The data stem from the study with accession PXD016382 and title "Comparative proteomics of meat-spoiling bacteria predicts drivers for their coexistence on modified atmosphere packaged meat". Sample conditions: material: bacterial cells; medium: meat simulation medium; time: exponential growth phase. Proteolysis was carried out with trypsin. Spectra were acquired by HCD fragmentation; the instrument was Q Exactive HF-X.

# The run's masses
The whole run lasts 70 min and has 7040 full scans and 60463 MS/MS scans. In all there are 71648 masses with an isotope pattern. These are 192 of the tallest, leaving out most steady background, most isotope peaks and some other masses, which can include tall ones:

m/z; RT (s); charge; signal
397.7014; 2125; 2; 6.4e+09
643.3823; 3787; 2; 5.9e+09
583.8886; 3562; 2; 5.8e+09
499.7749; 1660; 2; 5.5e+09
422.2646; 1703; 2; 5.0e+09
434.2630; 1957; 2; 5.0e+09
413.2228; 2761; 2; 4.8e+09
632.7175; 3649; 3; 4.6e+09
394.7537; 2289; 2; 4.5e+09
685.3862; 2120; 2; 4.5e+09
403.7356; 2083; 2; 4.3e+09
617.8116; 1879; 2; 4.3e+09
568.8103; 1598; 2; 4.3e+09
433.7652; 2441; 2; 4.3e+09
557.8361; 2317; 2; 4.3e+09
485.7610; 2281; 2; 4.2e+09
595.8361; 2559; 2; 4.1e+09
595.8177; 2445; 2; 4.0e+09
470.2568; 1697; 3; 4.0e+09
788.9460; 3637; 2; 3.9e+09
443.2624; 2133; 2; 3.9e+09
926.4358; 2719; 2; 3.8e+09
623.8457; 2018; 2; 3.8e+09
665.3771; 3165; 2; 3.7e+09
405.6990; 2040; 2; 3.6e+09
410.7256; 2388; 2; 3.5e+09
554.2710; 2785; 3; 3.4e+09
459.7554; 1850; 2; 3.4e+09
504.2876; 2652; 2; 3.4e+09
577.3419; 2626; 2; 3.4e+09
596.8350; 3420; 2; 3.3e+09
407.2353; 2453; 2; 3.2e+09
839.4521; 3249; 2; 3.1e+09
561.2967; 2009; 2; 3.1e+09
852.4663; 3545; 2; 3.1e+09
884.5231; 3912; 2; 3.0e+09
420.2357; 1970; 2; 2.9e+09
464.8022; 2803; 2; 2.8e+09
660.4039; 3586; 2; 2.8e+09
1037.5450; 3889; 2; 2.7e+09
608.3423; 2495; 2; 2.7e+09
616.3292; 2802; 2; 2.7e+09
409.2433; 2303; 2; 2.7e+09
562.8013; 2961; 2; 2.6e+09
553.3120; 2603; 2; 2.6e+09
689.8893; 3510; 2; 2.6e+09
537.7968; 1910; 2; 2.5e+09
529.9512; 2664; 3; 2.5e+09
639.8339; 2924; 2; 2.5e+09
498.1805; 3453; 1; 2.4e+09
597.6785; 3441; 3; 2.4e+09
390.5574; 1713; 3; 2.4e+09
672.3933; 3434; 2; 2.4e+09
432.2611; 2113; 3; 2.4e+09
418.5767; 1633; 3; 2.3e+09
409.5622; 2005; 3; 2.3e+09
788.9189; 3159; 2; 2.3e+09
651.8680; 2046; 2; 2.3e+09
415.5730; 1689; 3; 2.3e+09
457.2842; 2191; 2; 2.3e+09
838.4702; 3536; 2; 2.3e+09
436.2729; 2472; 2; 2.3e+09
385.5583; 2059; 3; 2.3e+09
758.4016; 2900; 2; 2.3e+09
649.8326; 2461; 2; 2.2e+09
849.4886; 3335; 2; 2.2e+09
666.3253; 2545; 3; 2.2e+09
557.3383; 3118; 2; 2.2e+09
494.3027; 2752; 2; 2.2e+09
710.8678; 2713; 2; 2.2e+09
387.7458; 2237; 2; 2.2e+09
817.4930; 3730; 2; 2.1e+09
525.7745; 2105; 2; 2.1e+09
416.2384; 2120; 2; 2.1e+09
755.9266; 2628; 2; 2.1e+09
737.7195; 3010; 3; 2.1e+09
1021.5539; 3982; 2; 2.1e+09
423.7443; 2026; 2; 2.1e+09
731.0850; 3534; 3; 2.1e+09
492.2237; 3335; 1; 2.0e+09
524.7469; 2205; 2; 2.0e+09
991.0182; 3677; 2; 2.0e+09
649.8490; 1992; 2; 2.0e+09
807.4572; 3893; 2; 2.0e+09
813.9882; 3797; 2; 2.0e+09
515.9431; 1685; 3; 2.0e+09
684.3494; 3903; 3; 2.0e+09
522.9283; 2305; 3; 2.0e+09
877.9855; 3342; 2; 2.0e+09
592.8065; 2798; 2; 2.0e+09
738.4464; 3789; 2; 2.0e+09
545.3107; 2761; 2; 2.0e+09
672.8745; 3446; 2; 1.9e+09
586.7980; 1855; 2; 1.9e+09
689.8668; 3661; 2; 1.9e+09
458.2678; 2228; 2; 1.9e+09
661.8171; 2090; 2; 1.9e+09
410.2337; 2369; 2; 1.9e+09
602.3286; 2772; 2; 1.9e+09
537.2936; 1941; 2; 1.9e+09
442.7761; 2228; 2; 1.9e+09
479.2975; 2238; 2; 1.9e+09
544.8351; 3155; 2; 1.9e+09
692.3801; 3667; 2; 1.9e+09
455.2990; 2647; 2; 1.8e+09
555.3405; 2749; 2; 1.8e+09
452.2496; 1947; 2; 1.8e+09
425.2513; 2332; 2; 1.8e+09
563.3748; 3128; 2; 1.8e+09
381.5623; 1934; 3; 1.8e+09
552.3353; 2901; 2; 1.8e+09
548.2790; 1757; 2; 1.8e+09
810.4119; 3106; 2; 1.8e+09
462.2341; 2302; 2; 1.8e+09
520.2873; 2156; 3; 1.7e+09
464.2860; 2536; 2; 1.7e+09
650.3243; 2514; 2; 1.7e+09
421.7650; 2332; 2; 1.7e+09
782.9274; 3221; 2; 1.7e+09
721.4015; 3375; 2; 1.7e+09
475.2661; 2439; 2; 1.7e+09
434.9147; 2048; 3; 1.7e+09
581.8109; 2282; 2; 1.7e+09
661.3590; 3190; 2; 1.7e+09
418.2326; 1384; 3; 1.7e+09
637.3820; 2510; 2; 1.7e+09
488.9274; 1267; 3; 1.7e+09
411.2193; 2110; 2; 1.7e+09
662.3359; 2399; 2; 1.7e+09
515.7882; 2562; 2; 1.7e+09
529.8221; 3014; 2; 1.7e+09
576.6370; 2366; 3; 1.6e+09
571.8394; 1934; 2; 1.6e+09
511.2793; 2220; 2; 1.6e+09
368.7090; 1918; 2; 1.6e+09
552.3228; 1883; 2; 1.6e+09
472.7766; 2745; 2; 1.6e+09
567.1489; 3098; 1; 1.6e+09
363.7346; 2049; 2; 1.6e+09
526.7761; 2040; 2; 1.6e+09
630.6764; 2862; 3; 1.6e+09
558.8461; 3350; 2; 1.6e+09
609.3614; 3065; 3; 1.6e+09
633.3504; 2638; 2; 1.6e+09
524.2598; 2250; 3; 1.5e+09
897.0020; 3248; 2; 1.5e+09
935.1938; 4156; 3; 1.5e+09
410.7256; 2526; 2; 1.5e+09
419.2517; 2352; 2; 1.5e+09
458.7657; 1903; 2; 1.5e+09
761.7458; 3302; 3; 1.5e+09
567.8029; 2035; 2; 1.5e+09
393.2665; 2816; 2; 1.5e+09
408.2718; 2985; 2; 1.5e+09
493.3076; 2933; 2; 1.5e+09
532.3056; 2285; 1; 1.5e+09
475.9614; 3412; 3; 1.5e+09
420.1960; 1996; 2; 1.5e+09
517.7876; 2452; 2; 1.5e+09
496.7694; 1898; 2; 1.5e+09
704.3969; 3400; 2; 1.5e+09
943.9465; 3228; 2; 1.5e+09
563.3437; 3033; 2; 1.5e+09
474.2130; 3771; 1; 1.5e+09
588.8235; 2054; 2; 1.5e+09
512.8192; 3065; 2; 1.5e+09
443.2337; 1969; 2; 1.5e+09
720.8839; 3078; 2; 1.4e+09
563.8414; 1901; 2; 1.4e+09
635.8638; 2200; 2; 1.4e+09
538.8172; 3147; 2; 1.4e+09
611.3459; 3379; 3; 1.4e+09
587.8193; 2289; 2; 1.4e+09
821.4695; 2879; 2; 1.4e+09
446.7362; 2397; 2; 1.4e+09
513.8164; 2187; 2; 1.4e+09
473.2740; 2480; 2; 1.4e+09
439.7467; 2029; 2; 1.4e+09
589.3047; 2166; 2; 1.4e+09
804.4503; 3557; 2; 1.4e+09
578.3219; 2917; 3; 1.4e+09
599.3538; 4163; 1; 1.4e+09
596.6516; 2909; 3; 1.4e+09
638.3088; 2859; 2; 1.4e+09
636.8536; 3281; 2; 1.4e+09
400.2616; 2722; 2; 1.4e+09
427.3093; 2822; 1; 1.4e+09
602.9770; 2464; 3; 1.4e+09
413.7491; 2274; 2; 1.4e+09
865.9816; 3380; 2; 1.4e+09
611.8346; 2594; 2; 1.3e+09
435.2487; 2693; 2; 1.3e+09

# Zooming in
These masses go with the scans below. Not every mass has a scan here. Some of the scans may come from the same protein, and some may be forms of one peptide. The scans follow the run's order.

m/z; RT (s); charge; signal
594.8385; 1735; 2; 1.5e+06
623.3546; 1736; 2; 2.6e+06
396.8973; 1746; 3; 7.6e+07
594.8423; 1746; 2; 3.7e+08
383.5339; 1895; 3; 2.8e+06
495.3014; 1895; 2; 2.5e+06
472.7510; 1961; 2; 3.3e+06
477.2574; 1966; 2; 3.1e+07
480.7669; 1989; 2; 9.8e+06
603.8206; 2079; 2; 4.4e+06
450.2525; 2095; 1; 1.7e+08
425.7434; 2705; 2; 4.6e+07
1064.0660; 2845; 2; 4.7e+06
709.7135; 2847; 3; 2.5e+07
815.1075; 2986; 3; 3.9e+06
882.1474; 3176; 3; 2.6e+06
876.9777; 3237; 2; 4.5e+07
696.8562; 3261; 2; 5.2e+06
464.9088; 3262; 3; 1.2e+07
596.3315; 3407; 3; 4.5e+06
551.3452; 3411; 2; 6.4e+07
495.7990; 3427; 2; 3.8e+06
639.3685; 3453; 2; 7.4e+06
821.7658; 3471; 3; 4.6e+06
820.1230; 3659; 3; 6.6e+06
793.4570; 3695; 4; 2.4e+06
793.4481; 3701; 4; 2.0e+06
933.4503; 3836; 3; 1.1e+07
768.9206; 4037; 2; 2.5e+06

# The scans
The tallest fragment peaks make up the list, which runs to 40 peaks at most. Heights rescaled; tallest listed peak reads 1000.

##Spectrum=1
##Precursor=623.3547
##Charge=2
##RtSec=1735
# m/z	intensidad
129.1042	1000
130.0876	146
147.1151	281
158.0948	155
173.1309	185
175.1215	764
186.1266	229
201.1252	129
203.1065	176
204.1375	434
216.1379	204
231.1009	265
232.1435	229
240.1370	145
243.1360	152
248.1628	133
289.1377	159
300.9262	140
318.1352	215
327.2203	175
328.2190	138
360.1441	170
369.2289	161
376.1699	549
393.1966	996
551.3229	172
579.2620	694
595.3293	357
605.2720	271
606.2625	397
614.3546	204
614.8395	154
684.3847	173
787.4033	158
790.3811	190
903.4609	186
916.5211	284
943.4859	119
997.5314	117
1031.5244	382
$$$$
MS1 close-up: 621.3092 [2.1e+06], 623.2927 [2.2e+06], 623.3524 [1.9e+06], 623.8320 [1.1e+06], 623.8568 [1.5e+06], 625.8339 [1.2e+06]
Peak annotations: y1 = 147.1151 | y2 = 204.1375 | y9 = 916.5211 | y10^2 = 551.3229 | b9 = 943.4859 | y1-H2O = 129.1042 | y1-NH3 = 130.0876 | y2-H2O = 186.1266 | p-H2O^2 = 614.3546 | p-NH3^2 = 614.8395
Candidate peptides:
1. GSK(+57.02)TELAQAVGK | speculative, 35%
2. something else | fair, 65%

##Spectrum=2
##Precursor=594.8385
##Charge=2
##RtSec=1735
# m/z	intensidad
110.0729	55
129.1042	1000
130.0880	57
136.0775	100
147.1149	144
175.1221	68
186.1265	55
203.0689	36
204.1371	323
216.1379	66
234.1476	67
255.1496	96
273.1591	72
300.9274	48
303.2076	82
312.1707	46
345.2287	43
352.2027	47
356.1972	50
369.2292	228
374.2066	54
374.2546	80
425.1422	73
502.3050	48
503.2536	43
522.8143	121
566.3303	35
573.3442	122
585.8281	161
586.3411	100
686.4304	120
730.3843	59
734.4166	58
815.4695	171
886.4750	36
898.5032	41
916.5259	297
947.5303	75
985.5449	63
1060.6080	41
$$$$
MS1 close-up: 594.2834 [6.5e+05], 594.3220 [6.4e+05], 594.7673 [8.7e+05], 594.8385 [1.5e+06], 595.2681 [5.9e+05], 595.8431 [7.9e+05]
Peak annotations: y1 = 147.1149 | y2 = 204.1371 | y3 = 303.2076 | y5 = 502.3050 | y6 = 573.3442 | y7 = 686.4304 | y8 = 815.4695 | y9 = 916.5259 | y10^2 = 522.8143 | y11^2 = 566.3303 | b3 = 273.1591 | b4 = 374.2066 | b5 = 503.2536 | b9 = 886.4750 | b10 = 985.5449 | y1-H2O = 129.1042 | y1-NH3 = 130.0880 | y2-H2O = 186.1265 | b3-H2O = 255.1496 | b4-H2O = 356.1972 | int SK = 216.1379
Candidate peptides:
1. GSKTELAQAVGK | good, 90%

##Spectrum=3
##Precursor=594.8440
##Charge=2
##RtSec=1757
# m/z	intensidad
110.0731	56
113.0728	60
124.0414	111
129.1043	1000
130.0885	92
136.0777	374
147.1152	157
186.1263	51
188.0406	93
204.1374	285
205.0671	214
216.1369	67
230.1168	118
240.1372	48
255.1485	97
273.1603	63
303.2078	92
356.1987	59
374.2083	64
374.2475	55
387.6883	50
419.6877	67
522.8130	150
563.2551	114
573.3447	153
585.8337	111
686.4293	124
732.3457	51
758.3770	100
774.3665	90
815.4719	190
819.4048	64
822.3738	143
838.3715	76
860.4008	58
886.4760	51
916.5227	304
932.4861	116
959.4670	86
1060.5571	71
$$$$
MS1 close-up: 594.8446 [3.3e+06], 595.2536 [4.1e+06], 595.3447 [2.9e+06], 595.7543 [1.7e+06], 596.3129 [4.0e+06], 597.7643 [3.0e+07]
The same precursor as scan 2 and at about the same time. The peaks in common include that scan's y1, y2, y3, y6, y7, y8, y9 and y10^2.
Peak annotations: y1 = 147.1152 | y2 = 204.1374 | y3 = 303.2078 | y4 = 374.2475 | y6 = 573.3447 | y7 = 686.4293 | y8 = 815.4719 | y9 = 916.5227 | y10^2 = 522.8130 | b3 = 273.1603 | b4 = 374.2083 | b9 = 886.4760 | y1-H2O = 129.1043 | y1-NH3 = 130.0885 | y2-H2O = 186.1263 | b3-H2O = 255.1485 | b4-H2O = 356.1987 | p-H2O^2 = 585.8337
Candidate peptides:
1. GSKTELAQAVGK | firm, 99%

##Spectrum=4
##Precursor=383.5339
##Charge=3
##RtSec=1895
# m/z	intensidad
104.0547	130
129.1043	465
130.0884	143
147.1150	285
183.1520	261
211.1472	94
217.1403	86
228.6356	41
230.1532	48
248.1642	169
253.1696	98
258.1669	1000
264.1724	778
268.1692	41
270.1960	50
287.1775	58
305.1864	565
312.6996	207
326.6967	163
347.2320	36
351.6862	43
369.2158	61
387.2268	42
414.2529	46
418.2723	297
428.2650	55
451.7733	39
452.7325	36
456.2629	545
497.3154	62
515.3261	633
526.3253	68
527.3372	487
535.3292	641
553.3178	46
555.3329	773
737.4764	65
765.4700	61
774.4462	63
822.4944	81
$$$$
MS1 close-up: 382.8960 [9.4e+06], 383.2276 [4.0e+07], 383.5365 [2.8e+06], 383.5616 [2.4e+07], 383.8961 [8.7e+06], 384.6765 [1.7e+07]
Peak annotations: no assignments
Candidate peptides: unassigned

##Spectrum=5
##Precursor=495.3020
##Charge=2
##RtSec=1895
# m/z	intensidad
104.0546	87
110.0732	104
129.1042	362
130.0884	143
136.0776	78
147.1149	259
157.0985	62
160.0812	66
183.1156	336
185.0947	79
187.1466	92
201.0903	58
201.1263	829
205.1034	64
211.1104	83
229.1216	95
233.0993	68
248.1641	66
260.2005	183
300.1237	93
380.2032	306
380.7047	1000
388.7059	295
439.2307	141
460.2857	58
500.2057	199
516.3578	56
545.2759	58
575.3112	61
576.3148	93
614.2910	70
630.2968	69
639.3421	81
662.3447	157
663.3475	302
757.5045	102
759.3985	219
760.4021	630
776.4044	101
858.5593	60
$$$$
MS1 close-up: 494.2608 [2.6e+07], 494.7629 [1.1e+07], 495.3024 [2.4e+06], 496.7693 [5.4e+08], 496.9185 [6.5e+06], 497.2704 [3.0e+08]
Peak annotations: y1 = 147.1149 | y5 = 516.3578 | y7 = 757.5045 | y8 = 858.5593 | b2 = 233.0993 | y1-H2O = 129.1042 | y1-NH3 = 130.0884 | a2 = 205.1034 | imm(M) = 104.0546
Candidate peptides:
1. MTLQAGIKK | good, 90%
Likely co-fragmented peptide: EVPSDAEIK (2+, m/z 494.26): b2 = 229.1216 | y2 = 260.2005 | y4 = 460.2857 | y5 = 575.3112 | y6 = 662.3447 | y7 = 759.3985

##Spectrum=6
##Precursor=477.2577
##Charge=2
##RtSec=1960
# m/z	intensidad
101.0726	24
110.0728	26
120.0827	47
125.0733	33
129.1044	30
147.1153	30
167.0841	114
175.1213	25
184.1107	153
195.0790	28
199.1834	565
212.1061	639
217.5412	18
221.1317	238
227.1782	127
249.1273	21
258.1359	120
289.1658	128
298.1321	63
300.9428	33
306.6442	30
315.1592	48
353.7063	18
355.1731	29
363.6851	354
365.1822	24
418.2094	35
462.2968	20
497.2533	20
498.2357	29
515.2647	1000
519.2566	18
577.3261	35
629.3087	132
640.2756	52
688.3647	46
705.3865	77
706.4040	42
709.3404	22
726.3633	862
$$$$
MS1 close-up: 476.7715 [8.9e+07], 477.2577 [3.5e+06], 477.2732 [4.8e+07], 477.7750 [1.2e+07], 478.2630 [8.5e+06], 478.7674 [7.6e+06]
Peak annotations: y1 = 147.1153 | y4 = 462.2968 | y5 = 577.3261 | y5^2 = 289.1658 | y6 = 705.3865 | b2 = 249.1273 | y1-H2O = 129.1044 | y6-NH3 = 688.3647 | a2 = 221.1317 | imm(Q) = 101.0726 | imm(F) = 120.0827
Candidate peptides:
1. TFQDTTIK | good, 90%

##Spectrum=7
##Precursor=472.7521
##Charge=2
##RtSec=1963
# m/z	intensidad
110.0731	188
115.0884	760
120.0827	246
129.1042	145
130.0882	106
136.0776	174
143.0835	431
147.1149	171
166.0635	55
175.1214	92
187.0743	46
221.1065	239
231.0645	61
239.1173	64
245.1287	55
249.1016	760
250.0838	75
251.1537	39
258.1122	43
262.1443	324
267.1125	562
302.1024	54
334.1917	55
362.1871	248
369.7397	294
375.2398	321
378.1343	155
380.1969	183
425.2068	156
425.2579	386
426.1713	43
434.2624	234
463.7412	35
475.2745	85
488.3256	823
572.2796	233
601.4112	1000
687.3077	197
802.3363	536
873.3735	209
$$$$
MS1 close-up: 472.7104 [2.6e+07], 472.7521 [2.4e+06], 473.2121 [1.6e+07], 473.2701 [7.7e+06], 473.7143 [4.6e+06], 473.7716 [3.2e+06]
Peak annotations: y1 = 147.1149 | y1-NH3 = 130.0882 | b4-H2O = 425.2068 | p-H2O^2 = 463.7412 | imm(H) = 110.0731 | imm(F) = 120.0827
Candidate peptides:
1. EEALAHFK | tentative, 60%
2. something else | tentative, 40%

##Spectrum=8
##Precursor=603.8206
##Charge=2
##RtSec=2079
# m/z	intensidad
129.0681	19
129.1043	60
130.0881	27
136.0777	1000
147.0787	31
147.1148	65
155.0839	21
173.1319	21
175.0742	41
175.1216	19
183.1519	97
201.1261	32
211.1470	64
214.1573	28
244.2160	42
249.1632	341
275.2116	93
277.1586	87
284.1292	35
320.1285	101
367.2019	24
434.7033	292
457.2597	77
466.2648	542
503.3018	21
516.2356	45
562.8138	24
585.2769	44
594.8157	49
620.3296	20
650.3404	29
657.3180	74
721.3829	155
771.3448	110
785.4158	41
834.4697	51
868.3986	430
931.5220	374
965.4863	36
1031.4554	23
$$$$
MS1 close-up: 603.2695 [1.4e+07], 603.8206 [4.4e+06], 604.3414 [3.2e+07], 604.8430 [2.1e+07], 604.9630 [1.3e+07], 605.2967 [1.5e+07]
Peak annotations: y1 = 175.1216 | y4 = 503.3018 | y5 = 650.3404 | y8 = 965.4863 | a2 = 214.1573 | p-H2O^2 = 594.8157
Candidate peptides:
1. QLSEVM(+15.99)SIQR | tentative, 45%
2. something else | tentative, 55%

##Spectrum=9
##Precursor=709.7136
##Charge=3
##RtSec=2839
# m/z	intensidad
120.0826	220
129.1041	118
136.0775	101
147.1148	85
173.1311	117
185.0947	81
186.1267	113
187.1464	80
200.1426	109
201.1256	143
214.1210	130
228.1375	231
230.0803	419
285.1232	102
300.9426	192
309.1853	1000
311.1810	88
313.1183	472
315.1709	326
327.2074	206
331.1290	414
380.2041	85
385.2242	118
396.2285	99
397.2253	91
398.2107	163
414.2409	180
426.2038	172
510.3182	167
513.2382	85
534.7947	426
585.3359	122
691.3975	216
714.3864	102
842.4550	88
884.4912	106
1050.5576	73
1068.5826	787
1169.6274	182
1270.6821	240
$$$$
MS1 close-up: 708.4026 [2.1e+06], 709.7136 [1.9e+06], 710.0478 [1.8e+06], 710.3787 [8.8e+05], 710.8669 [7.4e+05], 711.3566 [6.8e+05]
Peak annotations: y1 = 147.1148 | y3 = 385.2242 | y6 = 714.3864 | y7^2 = 414.2409 | y8 = 884.4912 | y10 = 1068.5826 | y10^2 = 534.7947 | y11 = 1169.6274 | y12 = 1270.6821 | y16^2 = 842.4550 | b2 = 230.0803 | b3 = 331.1290 | y1-H2O = 129.1041 | b3-H2O = 313.1183 | b4-H2O = 426.2038 | b5-H2O = 513.2382 | int IS-CO = 173.1311 | int PS = 185.0947 | int NV-CO = 186.1267 | int IN-CO = 200.1426 | int IS = 201.1256 | int NV = 214.1210 | int IN = 228.1375 | int SIN = 315.1709 | int INV = 327.2074
Candidate peptides:
1. DNTISINVTTPSGIETVHTK | firm, 99%

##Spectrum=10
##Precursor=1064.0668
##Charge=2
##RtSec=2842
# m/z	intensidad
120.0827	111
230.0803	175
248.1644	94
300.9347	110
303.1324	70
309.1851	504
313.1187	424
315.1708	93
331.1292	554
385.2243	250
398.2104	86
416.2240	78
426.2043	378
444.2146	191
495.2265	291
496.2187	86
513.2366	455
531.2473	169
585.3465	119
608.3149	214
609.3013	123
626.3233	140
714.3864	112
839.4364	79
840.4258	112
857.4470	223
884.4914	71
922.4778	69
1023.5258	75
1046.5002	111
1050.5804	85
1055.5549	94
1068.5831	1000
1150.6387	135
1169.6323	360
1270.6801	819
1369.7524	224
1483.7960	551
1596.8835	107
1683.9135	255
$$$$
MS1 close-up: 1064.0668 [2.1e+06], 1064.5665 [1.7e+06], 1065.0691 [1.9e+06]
Same neutral mass as scan 9, in a different charge state and at about the same time. Recurring here: scan 9's b2, b3, y3, y6, y8, y10, y11 and y12.
Peak annotations: y2 = 248.1644 | y3 = 385.2243 | y5 = 585.3465 | y6 = 714.3864 | y8 = 884.4914 | y10 = 1068.5831 | y11 = 1169.6323 | y12 = 1270.6801 | y13 = 1369.7524 | y14 = 1483.7960 | y15 = 1596.8835 | y16 = 1683.9135 | b2 = 230.0803 | b3 = 331.1292 | b4 = 444.2146 | b5 = 531.2473 | b8 = 857.4470 | y10-H2O = 1050.5804 | b3-H2O = 313.1187 | b4-H2O = 426.2043 | b5-H2O = 513.2366 | b6-H2O = 626.3233 | b8-H2O = 839.4364 | b8-NH3 = 840.4258 | a3 = 303.1324 | p-NH3^2 = 1055.5549 | int SIN = 315.1708
Candidate peptides:
1. DNTISINVTTPSGIETVHTK | firm, 99%

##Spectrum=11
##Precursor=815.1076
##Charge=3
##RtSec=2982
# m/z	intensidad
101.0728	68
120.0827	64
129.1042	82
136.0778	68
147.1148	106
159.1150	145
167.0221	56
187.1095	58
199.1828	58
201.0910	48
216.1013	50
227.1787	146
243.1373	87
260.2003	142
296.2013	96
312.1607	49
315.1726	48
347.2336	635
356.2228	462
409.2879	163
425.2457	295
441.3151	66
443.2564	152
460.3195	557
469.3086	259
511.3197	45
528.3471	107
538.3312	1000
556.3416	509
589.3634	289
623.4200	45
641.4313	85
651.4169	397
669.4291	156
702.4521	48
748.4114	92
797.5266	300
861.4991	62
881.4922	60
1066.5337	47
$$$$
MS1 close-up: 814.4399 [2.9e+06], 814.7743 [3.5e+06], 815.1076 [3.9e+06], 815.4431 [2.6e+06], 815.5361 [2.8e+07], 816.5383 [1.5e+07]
Peak annotations: y1 = 147.1148 | y3 = 347.2336 | y6 = 748.4114 | y7 = 861.4991 | b2 = 187.1095 | b3 = 315.1726 | b10 = 1066.5337 | y1-H2O = 129.1042 | a2 = 159.1150 | imm(Q) = 101.0728 | imm(Y) = 136.0778
Candidate peptides:
1. SVQELLGHSDIATTQIYTHVTK with an M+2 precursor | fair, 80%
2. something else | speculative, 20%

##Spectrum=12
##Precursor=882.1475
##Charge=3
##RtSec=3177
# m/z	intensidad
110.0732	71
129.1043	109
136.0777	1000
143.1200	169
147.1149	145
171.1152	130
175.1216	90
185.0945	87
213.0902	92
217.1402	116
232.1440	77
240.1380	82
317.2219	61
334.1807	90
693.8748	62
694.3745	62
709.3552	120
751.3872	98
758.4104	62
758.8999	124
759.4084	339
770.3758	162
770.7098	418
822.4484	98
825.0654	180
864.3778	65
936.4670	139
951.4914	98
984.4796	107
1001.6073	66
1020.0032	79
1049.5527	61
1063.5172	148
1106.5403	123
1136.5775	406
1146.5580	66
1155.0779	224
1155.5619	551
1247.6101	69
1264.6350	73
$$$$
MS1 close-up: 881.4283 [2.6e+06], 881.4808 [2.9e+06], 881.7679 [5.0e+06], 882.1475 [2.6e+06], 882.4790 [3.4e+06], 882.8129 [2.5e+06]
Peak annotations: y1 = 147.1149 | y3 = 317.2219 | y6 = 709.3552 | y7 = 822.4484 | y8 = 951.4914 | y10 = 1136.5775 | y11 = 1264.6350 | y1-H2O = 129.1043 | y11-NH3 = 1247.6101 | b2-H2O = 240.1380 | int VA-CO = 143.1200 | int VA = 171.1152 | int YAV = 334.1807 | imm(Y) = 136.0777
Candidate peptides:
1. EKPQIVVATVDSLQGQEINDYAVK | good, 90%

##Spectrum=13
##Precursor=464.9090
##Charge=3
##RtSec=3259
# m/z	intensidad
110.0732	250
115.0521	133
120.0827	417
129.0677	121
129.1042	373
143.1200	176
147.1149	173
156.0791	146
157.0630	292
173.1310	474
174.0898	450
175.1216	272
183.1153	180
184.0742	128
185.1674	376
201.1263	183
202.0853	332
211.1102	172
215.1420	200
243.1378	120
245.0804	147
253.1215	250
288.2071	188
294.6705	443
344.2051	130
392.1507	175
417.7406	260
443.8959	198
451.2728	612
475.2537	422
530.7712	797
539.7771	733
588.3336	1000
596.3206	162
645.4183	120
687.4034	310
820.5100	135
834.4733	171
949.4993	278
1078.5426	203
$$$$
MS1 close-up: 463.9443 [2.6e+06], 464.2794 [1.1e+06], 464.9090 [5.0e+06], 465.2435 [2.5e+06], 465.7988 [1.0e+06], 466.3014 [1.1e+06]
Peak annotations: y1 = 175.1216 | y2 = 288.2071 | y3 = 451.2728 | y4 = 588.3336 | y4^2 = 294.6705 | y5 = 687.4034 | y5^2 = 344.2051 | y6 = 834.4733 | y6^2 = 417.7406 | y7 = 949.4993 | y7^2 = 475.2537 | y8 = 1078.5426 | y8^2 = 539.7771 | y9^2 = 596.3206 | b2 = 202.0853 | y8-H2O^2 = 530.7712 | b2-H2O = 184.0742 | a2 = 174.0898 | int SI-CO = 173.1310 | int SI-H2O = 183.1153 | int SI = 201.1263 | int IE-CO = 215.1420 | int IE = 243.1378 | int ED = 245.0804 | int EDF = 392.1507 | imm(H) = 110.0732 | imm(F) = 120.0827
Candidate peptides:
1. NSIEDFVHYIR | firm, 99%

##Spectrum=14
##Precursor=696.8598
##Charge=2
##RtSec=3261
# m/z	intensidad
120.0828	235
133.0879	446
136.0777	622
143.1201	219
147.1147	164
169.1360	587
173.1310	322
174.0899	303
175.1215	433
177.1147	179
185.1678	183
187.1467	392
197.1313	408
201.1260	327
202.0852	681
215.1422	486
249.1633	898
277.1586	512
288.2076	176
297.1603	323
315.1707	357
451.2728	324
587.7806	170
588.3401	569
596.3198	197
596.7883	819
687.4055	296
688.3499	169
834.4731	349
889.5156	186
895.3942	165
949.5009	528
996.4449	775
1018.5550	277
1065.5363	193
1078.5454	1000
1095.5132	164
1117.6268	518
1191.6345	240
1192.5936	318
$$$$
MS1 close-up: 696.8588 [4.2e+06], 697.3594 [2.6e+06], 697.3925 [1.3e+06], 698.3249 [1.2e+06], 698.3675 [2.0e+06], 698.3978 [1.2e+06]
The same neutral mass as scan 13, in a different charge state and at about the same time. Recurring here: that scan's y1, y2, y3, y5, y6, y7, y8 and y9^2.
Peak annotations: y1 = 175.1215 | y2 = 288.2076 | y3 = 451.2728 | y5 = 687.4055 | y6 = 834.4731 | y7 = 949.5009 | y8 = 1078.5454 | y9 = 1191.6345 | y9^2 = 596.3198 | b2 = 202.0852 | b3 = 315.1707 | b3-H2O = 297.1603 | a2 = 174.0899 | p-NH3^2 = 688.3499 | imm(F) = 120.0828 | imm(Y) = 136.0777
Candidate peptides:
1. NSIEDFVHYIR | firm, 99%

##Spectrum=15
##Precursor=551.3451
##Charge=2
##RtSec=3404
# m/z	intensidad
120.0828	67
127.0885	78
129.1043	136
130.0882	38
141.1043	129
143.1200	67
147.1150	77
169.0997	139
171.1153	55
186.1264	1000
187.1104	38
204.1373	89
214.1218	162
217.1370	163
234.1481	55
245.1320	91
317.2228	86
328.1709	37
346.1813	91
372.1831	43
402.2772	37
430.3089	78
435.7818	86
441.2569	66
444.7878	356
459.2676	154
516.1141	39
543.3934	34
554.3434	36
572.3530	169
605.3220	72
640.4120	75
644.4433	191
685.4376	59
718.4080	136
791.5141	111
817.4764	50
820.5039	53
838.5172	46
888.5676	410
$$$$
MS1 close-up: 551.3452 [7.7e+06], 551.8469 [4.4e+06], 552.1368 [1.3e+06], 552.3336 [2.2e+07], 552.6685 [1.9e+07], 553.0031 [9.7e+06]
Peak annotations: y1 = 147.1150 | y2 = 204.1373 | y3 = 317.2228 | y4 = 430.3089 | y5 = 543.3934 | y6 = 644.4433 | y7 = 791.5141 | y8 = 888.5676 | y8^2 = 444.7878 | b2 = 214.1218 | y1-H2O = 129.1043 | y1-NH3 = 130.0882 | y2-NH3 = 187.1104 | y8-H2O^2 = 435.7818 | a2 = 186.1264 | int PF-CO = 217.1370 | int PF = 245.1320 | int PFT-H2O = 328.1709 | int PFT = 346.1813 | int PFTI = 459.2676 | int PFTII = 572.3530 | int PFTIII = 685.4376 | imm(F) = 120.0828
Candidate peptides:
1. NVPFTIIIGK | firm, 99%
Likely co-fragmented peptide: VALKLDPTVLEEISK (3+, m/z 552.33): b2 = 171.1153 | y2 = 234.1481 | y5 = 605.3220 | b6 = 640.4120 | y6 = 718.4080 | y7 = 817.4764 | b8 = 838.5172

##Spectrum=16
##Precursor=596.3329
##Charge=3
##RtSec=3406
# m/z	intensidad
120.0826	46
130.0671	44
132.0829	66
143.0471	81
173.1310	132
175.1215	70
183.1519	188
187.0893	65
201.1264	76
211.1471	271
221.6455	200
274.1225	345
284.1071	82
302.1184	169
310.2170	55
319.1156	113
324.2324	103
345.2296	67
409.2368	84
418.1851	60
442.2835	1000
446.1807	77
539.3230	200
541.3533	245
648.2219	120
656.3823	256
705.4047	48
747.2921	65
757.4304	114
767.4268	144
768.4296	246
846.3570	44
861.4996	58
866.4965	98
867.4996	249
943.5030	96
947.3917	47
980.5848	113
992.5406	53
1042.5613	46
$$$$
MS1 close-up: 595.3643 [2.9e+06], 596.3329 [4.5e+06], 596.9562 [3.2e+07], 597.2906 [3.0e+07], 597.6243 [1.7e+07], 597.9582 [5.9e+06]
Peak annotations: b2 = 201.1264 | a2 = 173.1310 | imm(F) = 120.0826
Candidate peptides:
1. LSDLHLNMGFIQTIGK | tentative, 60%
2. something else | tentative, 40%

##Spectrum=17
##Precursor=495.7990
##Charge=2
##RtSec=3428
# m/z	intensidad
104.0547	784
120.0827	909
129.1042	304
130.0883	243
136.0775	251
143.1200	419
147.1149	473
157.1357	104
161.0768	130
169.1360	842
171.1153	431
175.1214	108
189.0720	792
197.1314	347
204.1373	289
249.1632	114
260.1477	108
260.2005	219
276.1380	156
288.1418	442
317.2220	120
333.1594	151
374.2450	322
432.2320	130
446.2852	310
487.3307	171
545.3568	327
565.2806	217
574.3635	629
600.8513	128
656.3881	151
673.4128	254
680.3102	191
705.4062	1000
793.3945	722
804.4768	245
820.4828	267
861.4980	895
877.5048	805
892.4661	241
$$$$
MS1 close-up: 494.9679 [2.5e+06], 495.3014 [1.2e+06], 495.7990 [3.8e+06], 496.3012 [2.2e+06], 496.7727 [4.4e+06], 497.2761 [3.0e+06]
Peak annotations: y1 = 147.1149 | y2 = 260.2005 | y3 = 317.2220 | y8 = 861.4980 | b2 = 260.1477 | y1-H2O = 129.1042 | y1-NH3 = 130.0883 | imm(M) = 104.0547
Candidate peptides:
1. KMTLQAGIK with an M+1 precursor | good, 90%

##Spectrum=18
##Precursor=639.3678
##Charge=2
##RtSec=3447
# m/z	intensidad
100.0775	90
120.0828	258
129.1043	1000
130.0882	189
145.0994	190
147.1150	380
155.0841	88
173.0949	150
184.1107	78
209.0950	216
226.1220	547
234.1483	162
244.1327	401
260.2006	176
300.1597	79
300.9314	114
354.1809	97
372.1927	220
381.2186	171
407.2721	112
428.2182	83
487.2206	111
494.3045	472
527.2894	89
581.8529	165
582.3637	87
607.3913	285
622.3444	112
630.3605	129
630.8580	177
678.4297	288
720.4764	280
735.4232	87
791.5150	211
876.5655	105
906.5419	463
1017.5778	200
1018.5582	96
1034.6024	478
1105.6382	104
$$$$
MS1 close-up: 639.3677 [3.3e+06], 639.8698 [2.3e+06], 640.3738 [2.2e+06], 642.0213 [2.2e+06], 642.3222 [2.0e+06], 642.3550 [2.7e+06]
Peak annotations: y1 = 147.1150 | y2 = 234.1483 | y3 = 381.2186 | y4 = 494.3045 | y5 = 607.3913 | y6 = 720.4764 | y8 = 876.5655 | y10 = 1105.6382 | b2 = 173.0949 | y1-H2O = 129.1043 | y1-NH3 = 130.0882 | b2-H2O = 155.0841 | a2 = 145.0994 | p-H2O^2 = 630.3605 | p-NH3^2 = 630.8580 | imm(F) = 120.0828
Candidate peptides:
1. ATDNGVLILFSK | firm, 99%

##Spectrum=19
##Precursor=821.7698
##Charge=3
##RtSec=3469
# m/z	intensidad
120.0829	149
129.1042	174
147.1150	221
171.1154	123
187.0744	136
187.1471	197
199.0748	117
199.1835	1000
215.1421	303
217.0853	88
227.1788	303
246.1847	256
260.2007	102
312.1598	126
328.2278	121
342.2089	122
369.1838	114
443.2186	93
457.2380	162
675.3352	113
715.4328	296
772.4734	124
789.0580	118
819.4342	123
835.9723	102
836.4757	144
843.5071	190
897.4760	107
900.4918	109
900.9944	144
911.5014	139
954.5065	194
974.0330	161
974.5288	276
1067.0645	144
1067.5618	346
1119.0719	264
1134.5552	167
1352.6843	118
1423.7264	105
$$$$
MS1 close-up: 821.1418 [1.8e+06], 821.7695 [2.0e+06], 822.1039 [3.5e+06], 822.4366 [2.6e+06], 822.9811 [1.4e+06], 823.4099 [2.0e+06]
Peak annotations: y1 = 147.1150 | y2 = 246.1847 | y5^2 = 312.1598 | y12 = 1352.6843 | y13 = 1423.7264 | y15^2 = 819.4342 | y17^2 = 897.4760 | y18^2 = 954.5065 | y21^2 = 1119.0719 | b2 = 227.1788 | b3 = 342.2089 | b4 = 457.2380 | y1-H2O = 129.1042 | a2 = 199.1835 | int TL-CO = 187.1471 | int TL = 215.1421 | int IDDV = 443.2186 | imm(F) = 120.0829
Candidate peptides:
1. LIDDVNGVTLASASNIEKDFDVK | firm, 99%

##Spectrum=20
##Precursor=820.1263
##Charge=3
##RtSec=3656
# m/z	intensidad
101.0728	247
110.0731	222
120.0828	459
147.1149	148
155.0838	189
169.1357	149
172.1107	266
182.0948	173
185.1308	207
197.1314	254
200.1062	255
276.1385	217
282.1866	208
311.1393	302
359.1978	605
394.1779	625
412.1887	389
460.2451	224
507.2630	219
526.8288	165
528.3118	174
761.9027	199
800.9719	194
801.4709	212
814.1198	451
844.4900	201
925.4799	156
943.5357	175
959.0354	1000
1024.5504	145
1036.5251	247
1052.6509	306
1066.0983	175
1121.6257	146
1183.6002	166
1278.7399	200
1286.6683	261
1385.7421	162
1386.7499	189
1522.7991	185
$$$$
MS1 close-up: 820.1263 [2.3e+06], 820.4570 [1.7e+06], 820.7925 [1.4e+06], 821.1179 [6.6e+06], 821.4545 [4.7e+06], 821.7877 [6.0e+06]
Peak annotations: y1 = 147.1149 | y3 = 359.1978 | y4 = 460.2451 | y12 = 1286.6683 | y13 = 1385.7421 | y14 = 1522.7991 | y14^2 = 761.9027 | y18^2 = 959.0354 | y20^2 = 1066.0983 | b2 = 200.1062 | y21-NH3^2 = 1121.6257 | b2-H2O = 182.0948 | b3-NH3 = 311.1393 | b4-NH3 = 412.1887 | b10-H2O^2 = 528.3118 | a1 = 101.0728 | a2 = 172.1107 | p-H2O^3 = 814.1198 | int AI = 185.1308 | int LPA = 282.1866 | imm(H) = 110.0731 | y13 M+1 = 1386.7499
Candidate peptides:
1. QAQTLPAILHVDEVDALLATPDK | good, 90%

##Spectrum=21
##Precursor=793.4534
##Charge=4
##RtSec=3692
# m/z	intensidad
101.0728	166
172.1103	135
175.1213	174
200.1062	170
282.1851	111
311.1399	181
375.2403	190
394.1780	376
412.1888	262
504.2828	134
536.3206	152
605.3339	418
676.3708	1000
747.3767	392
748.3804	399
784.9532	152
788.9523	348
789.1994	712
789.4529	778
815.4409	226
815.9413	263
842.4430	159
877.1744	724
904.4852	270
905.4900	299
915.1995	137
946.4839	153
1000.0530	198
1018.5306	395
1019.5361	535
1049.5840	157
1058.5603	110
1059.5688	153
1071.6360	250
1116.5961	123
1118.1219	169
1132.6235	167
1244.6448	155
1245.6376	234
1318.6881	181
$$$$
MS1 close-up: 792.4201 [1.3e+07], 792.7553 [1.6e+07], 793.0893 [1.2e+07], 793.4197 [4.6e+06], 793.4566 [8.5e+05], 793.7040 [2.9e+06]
Compared with scan 20, this peptide measures about 712.43 Da heavier. The peaks in common include scan 20's b2. Shifted by that mass, divided by the ion's charge: that scan's y3 to 1071.6360 (y10 here), y14^2 to 1118.1219 (y21^2 here).
Peak annotations: y1 = 175.1213 | y10 = 1071.6360 | y10^2 = 536.3206 | y20^2 = 1049.5840 | y21^2 = 1118.1219 | y25^3 = 877.1744 | b2 = 200.1062 | b15^2 = 815.9413 | b19^2 = 1000.0530 | b3-NH3 = 311.1399 | b4-NH3 = 412.1888 | b16-H2O^2 = 842.4430 | a1 = 101.0728 | a2 = 172.1103 | p-H2O^4 = 788.9523 | p-NH3^4 = 789.1994 | int LPA = 282.1851 | p-NH3^4 M+1 = 789.4529
Candidate peptides:
1. QAQTLPAILHVDEVDALLATPDKTTALGLR | tentative, 60%
2. something else | tentative, 40%
Likely co-fragmented peptide: GKDFDLAPTIGELNDIATESLR (3+, m/z 792.42): y3 = 375.2403 | y4 = 504.2828 | y5 = 605.3339 | y6 = 676.3708 | b7 = 747.3767 | y8 = 904.4852 | y9 = 1018.5306

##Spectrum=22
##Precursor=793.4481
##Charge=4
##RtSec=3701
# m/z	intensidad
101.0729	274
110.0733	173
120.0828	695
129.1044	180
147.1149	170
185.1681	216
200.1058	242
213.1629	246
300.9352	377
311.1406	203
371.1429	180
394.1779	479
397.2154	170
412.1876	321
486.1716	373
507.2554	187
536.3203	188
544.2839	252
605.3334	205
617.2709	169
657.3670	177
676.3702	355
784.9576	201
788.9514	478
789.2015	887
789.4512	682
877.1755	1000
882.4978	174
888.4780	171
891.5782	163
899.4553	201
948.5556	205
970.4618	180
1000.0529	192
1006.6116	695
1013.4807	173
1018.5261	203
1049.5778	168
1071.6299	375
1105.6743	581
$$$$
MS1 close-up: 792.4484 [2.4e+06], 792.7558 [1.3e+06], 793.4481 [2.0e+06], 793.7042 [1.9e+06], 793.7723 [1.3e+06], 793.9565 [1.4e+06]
Peak annotations: y10 = 1071.6299 | y10^2 = 536.3203 | y20^2 = 1049.5778 | y25^3 = 877.1755 | y27^3 = 948.5556 | b2 = 200.1058 | b19^2 = 1000.0529 | b3-NH3 = 311.1406 | b4-NH3 = 412.1876 | a1 = 101.0729 | p-H2O^4 = 788.9514 | p-NH3^4 = 789.2015 | imm(H) = 110.0733
Candidate peptides:
1. QAQTLPAILHVDEVDALLATPDKTTALGLR | tentative, 60%
2. something else | tentative, 40%
Likely co-fragmented peptide: GKDFDLAPTIGELNDIATESLR (3+, m/z 792.42): y5 = 605.3334 | y6 = 676.3702 | y7 = 789.4512 | y9 = 1018.5261

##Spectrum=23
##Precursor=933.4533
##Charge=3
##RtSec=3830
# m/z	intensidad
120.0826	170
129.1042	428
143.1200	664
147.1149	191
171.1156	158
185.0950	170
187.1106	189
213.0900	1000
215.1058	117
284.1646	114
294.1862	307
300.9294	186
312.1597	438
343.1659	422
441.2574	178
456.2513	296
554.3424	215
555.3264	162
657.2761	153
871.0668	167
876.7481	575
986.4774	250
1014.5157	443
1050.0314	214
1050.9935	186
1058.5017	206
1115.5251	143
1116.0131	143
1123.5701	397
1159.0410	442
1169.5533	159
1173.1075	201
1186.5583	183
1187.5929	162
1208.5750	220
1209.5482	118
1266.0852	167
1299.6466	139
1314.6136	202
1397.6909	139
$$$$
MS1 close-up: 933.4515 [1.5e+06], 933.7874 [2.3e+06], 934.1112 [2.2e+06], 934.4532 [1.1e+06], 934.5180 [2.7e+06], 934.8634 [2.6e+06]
Peak annotations: y1 = 147.1149 | y2 = 294.1862 | y3 = 441.2574 | y4 = 554.3424 | y8 = 1058.5017 | y9 = 1186.5583 | y10 = 1299.6466 | y15^2 = 986.4774 | y16^2 = 1050.9935 | y17^2 = 1115.5251 | y18^2 = 1159.0410 | y19^2 = 1208.5750 | y20^2 = 1266.0852 | y21^2 = 1314.6136 | y21^3 = 876.7481 | b2 = 171.1156 | y1-H2O = 129.1042 | a2 = 143.1200 | int PDV = 312.1597 | imm(F) = 120.0826
Candidate peptides:
1. GLPDVSEEWENDKIQEEMDLFFK | good, 90%

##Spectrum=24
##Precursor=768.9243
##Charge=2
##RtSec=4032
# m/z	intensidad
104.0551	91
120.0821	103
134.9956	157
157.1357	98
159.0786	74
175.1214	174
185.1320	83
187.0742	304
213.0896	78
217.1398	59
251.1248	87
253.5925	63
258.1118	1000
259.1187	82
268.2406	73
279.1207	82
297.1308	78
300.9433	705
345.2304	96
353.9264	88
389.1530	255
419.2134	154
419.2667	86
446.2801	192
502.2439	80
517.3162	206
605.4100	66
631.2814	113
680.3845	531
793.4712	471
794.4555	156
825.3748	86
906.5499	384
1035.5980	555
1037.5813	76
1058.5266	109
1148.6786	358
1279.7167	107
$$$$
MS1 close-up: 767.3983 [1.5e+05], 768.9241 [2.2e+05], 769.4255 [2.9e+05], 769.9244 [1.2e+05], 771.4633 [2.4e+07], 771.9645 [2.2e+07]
Peak annotations: y1 = 175.1214 | y3 = 345.2304 | y4 = 446.2801 | y5 = 517.3162 | y6 = 680.3845 | y7 = 793.4712 | y8 = 906.5499 | y9 = 1035.5980 | y10 = 1148.6786 | y11 = 1279.7167 | b2 = 187.0742 | b3 = 258.1118 | b4 = 389.1530 | b5 = 502.2439 | b6 = 631.2814 | a2 = 159.0786 | imm(M) = 104.0551
Candidate peptides:
1. DAAMLELLYATGLR | good, 90%

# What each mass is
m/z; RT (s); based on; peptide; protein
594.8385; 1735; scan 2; GSKTELAQAVGK; rplR
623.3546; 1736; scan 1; GSK(+57.02)TELAQAVGK (only a guess); rplR, if the peptide is right
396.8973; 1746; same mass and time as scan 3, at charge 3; GSKTELAQAVGK; rplR
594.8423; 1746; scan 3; GSKTELAQAVGK; rplR
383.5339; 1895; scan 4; no label; -
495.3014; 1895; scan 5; MTLQAGIKK; ripX
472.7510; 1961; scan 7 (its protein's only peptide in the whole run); EEALAHFK (uncertain); lacD, if the peptide is right (rests on one peptide)
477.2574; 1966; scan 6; TFQDTTIK; scpB
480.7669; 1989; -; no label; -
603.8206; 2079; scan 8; QLSEVM(+15.99)SIQR (only a guess); scpB, if the peptide is right
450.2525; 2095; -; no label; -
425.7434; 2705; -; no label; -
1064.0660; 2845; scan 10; DNTISINVTTPSGIETVHTK; Lipoprotein (A0A2X0S6Q6)
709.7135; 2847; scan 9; DNTISINVTTPSGIETVHTK; Lipoprotein (A0A2X0S6Q6)
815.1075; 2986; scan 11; SVQELLGHSDIATTQIYTHVTK with an M+2 precursor (uncertain); ripX, if the peptide is right
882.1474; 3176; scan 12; EKPQIVVATVDSLQGQEINDYAVK; TPM domain-containing protein (A0A1D2K643)
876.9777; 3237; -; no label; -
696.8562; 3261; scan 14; NSIEDFVHYIR; ripX
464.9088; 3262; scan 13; NSIEDFVHYIR; ripX
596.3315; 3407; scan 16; LSDLHLNMGFIQTIGK (uncertain); ripX, if the peptide is right
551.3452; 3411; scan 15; NVPFTIIIGK; Lipoprotein (A0A2X0S6Q6)
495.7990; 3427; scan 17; KMTLQAGIK with an M+1 precursor; ripX
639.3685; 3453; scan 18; ATDNGVLILFSK; TPM domain-containing protein (A0A1D2K643)
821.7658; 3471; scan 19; LIDDVNGVTLASASNIEKDFDVK; rplR
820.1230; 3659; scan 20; QAQTLPAILHVDEVDALLATPDK; ripX
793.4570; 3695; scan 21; QAQTLPAILHVDEVDALLATPDKTTALGLR (uncertain); ripX, if the peptide is right
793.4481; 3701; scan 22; QAQTLPAILHVDEVDALLATPDKTTALGLR (uncertain); ripX, if the peptide is right
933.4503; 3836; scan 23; GLPDVSEEWENDKIQEEMDLFFK; scpB
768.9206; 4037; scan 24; DAAMLELLYATGLR; ripX

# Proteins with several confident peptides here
- Scans 2, 3 and 19: 2 peptides of Large ribosomal subunit protein uL18 (rplR, A0A1D2LJI8). These scans cover residues 44-78 of its 119 residues. Scan 1 may belong here too.
- Scans 5, 13, 14, 17, 20 and 24: 5 peptides of Tyrosine recombinase XerD (ripX, A0A2X0PWZ1). These scans cover residues 5-15, 106-128, 136-149 and 231-240 of its 299 residues. Scans 11, 16, 21 and 22 may belong here too.
- Scans 6 and 23: 2 peptides of Segregation and condensation protein B (scpB, A0A1D2KAI4). These scans cover residues 165-195 of its 208 residues. Scan 8 may belong here too.
- Scans 9, 10 and 15: 2 peptides of Lipoprotein (BTBSAS_130060, A0A2X0S6Q6). These scans cover residues 157-166 and 193-212 of its 215 residues.
- Scans 12 and 18: 2 peptides of TPM domain-containing protein (BTBSAS_190034, A0A1D2K643). These scans cover residues 69-92 and 103-114 of its 281 residues.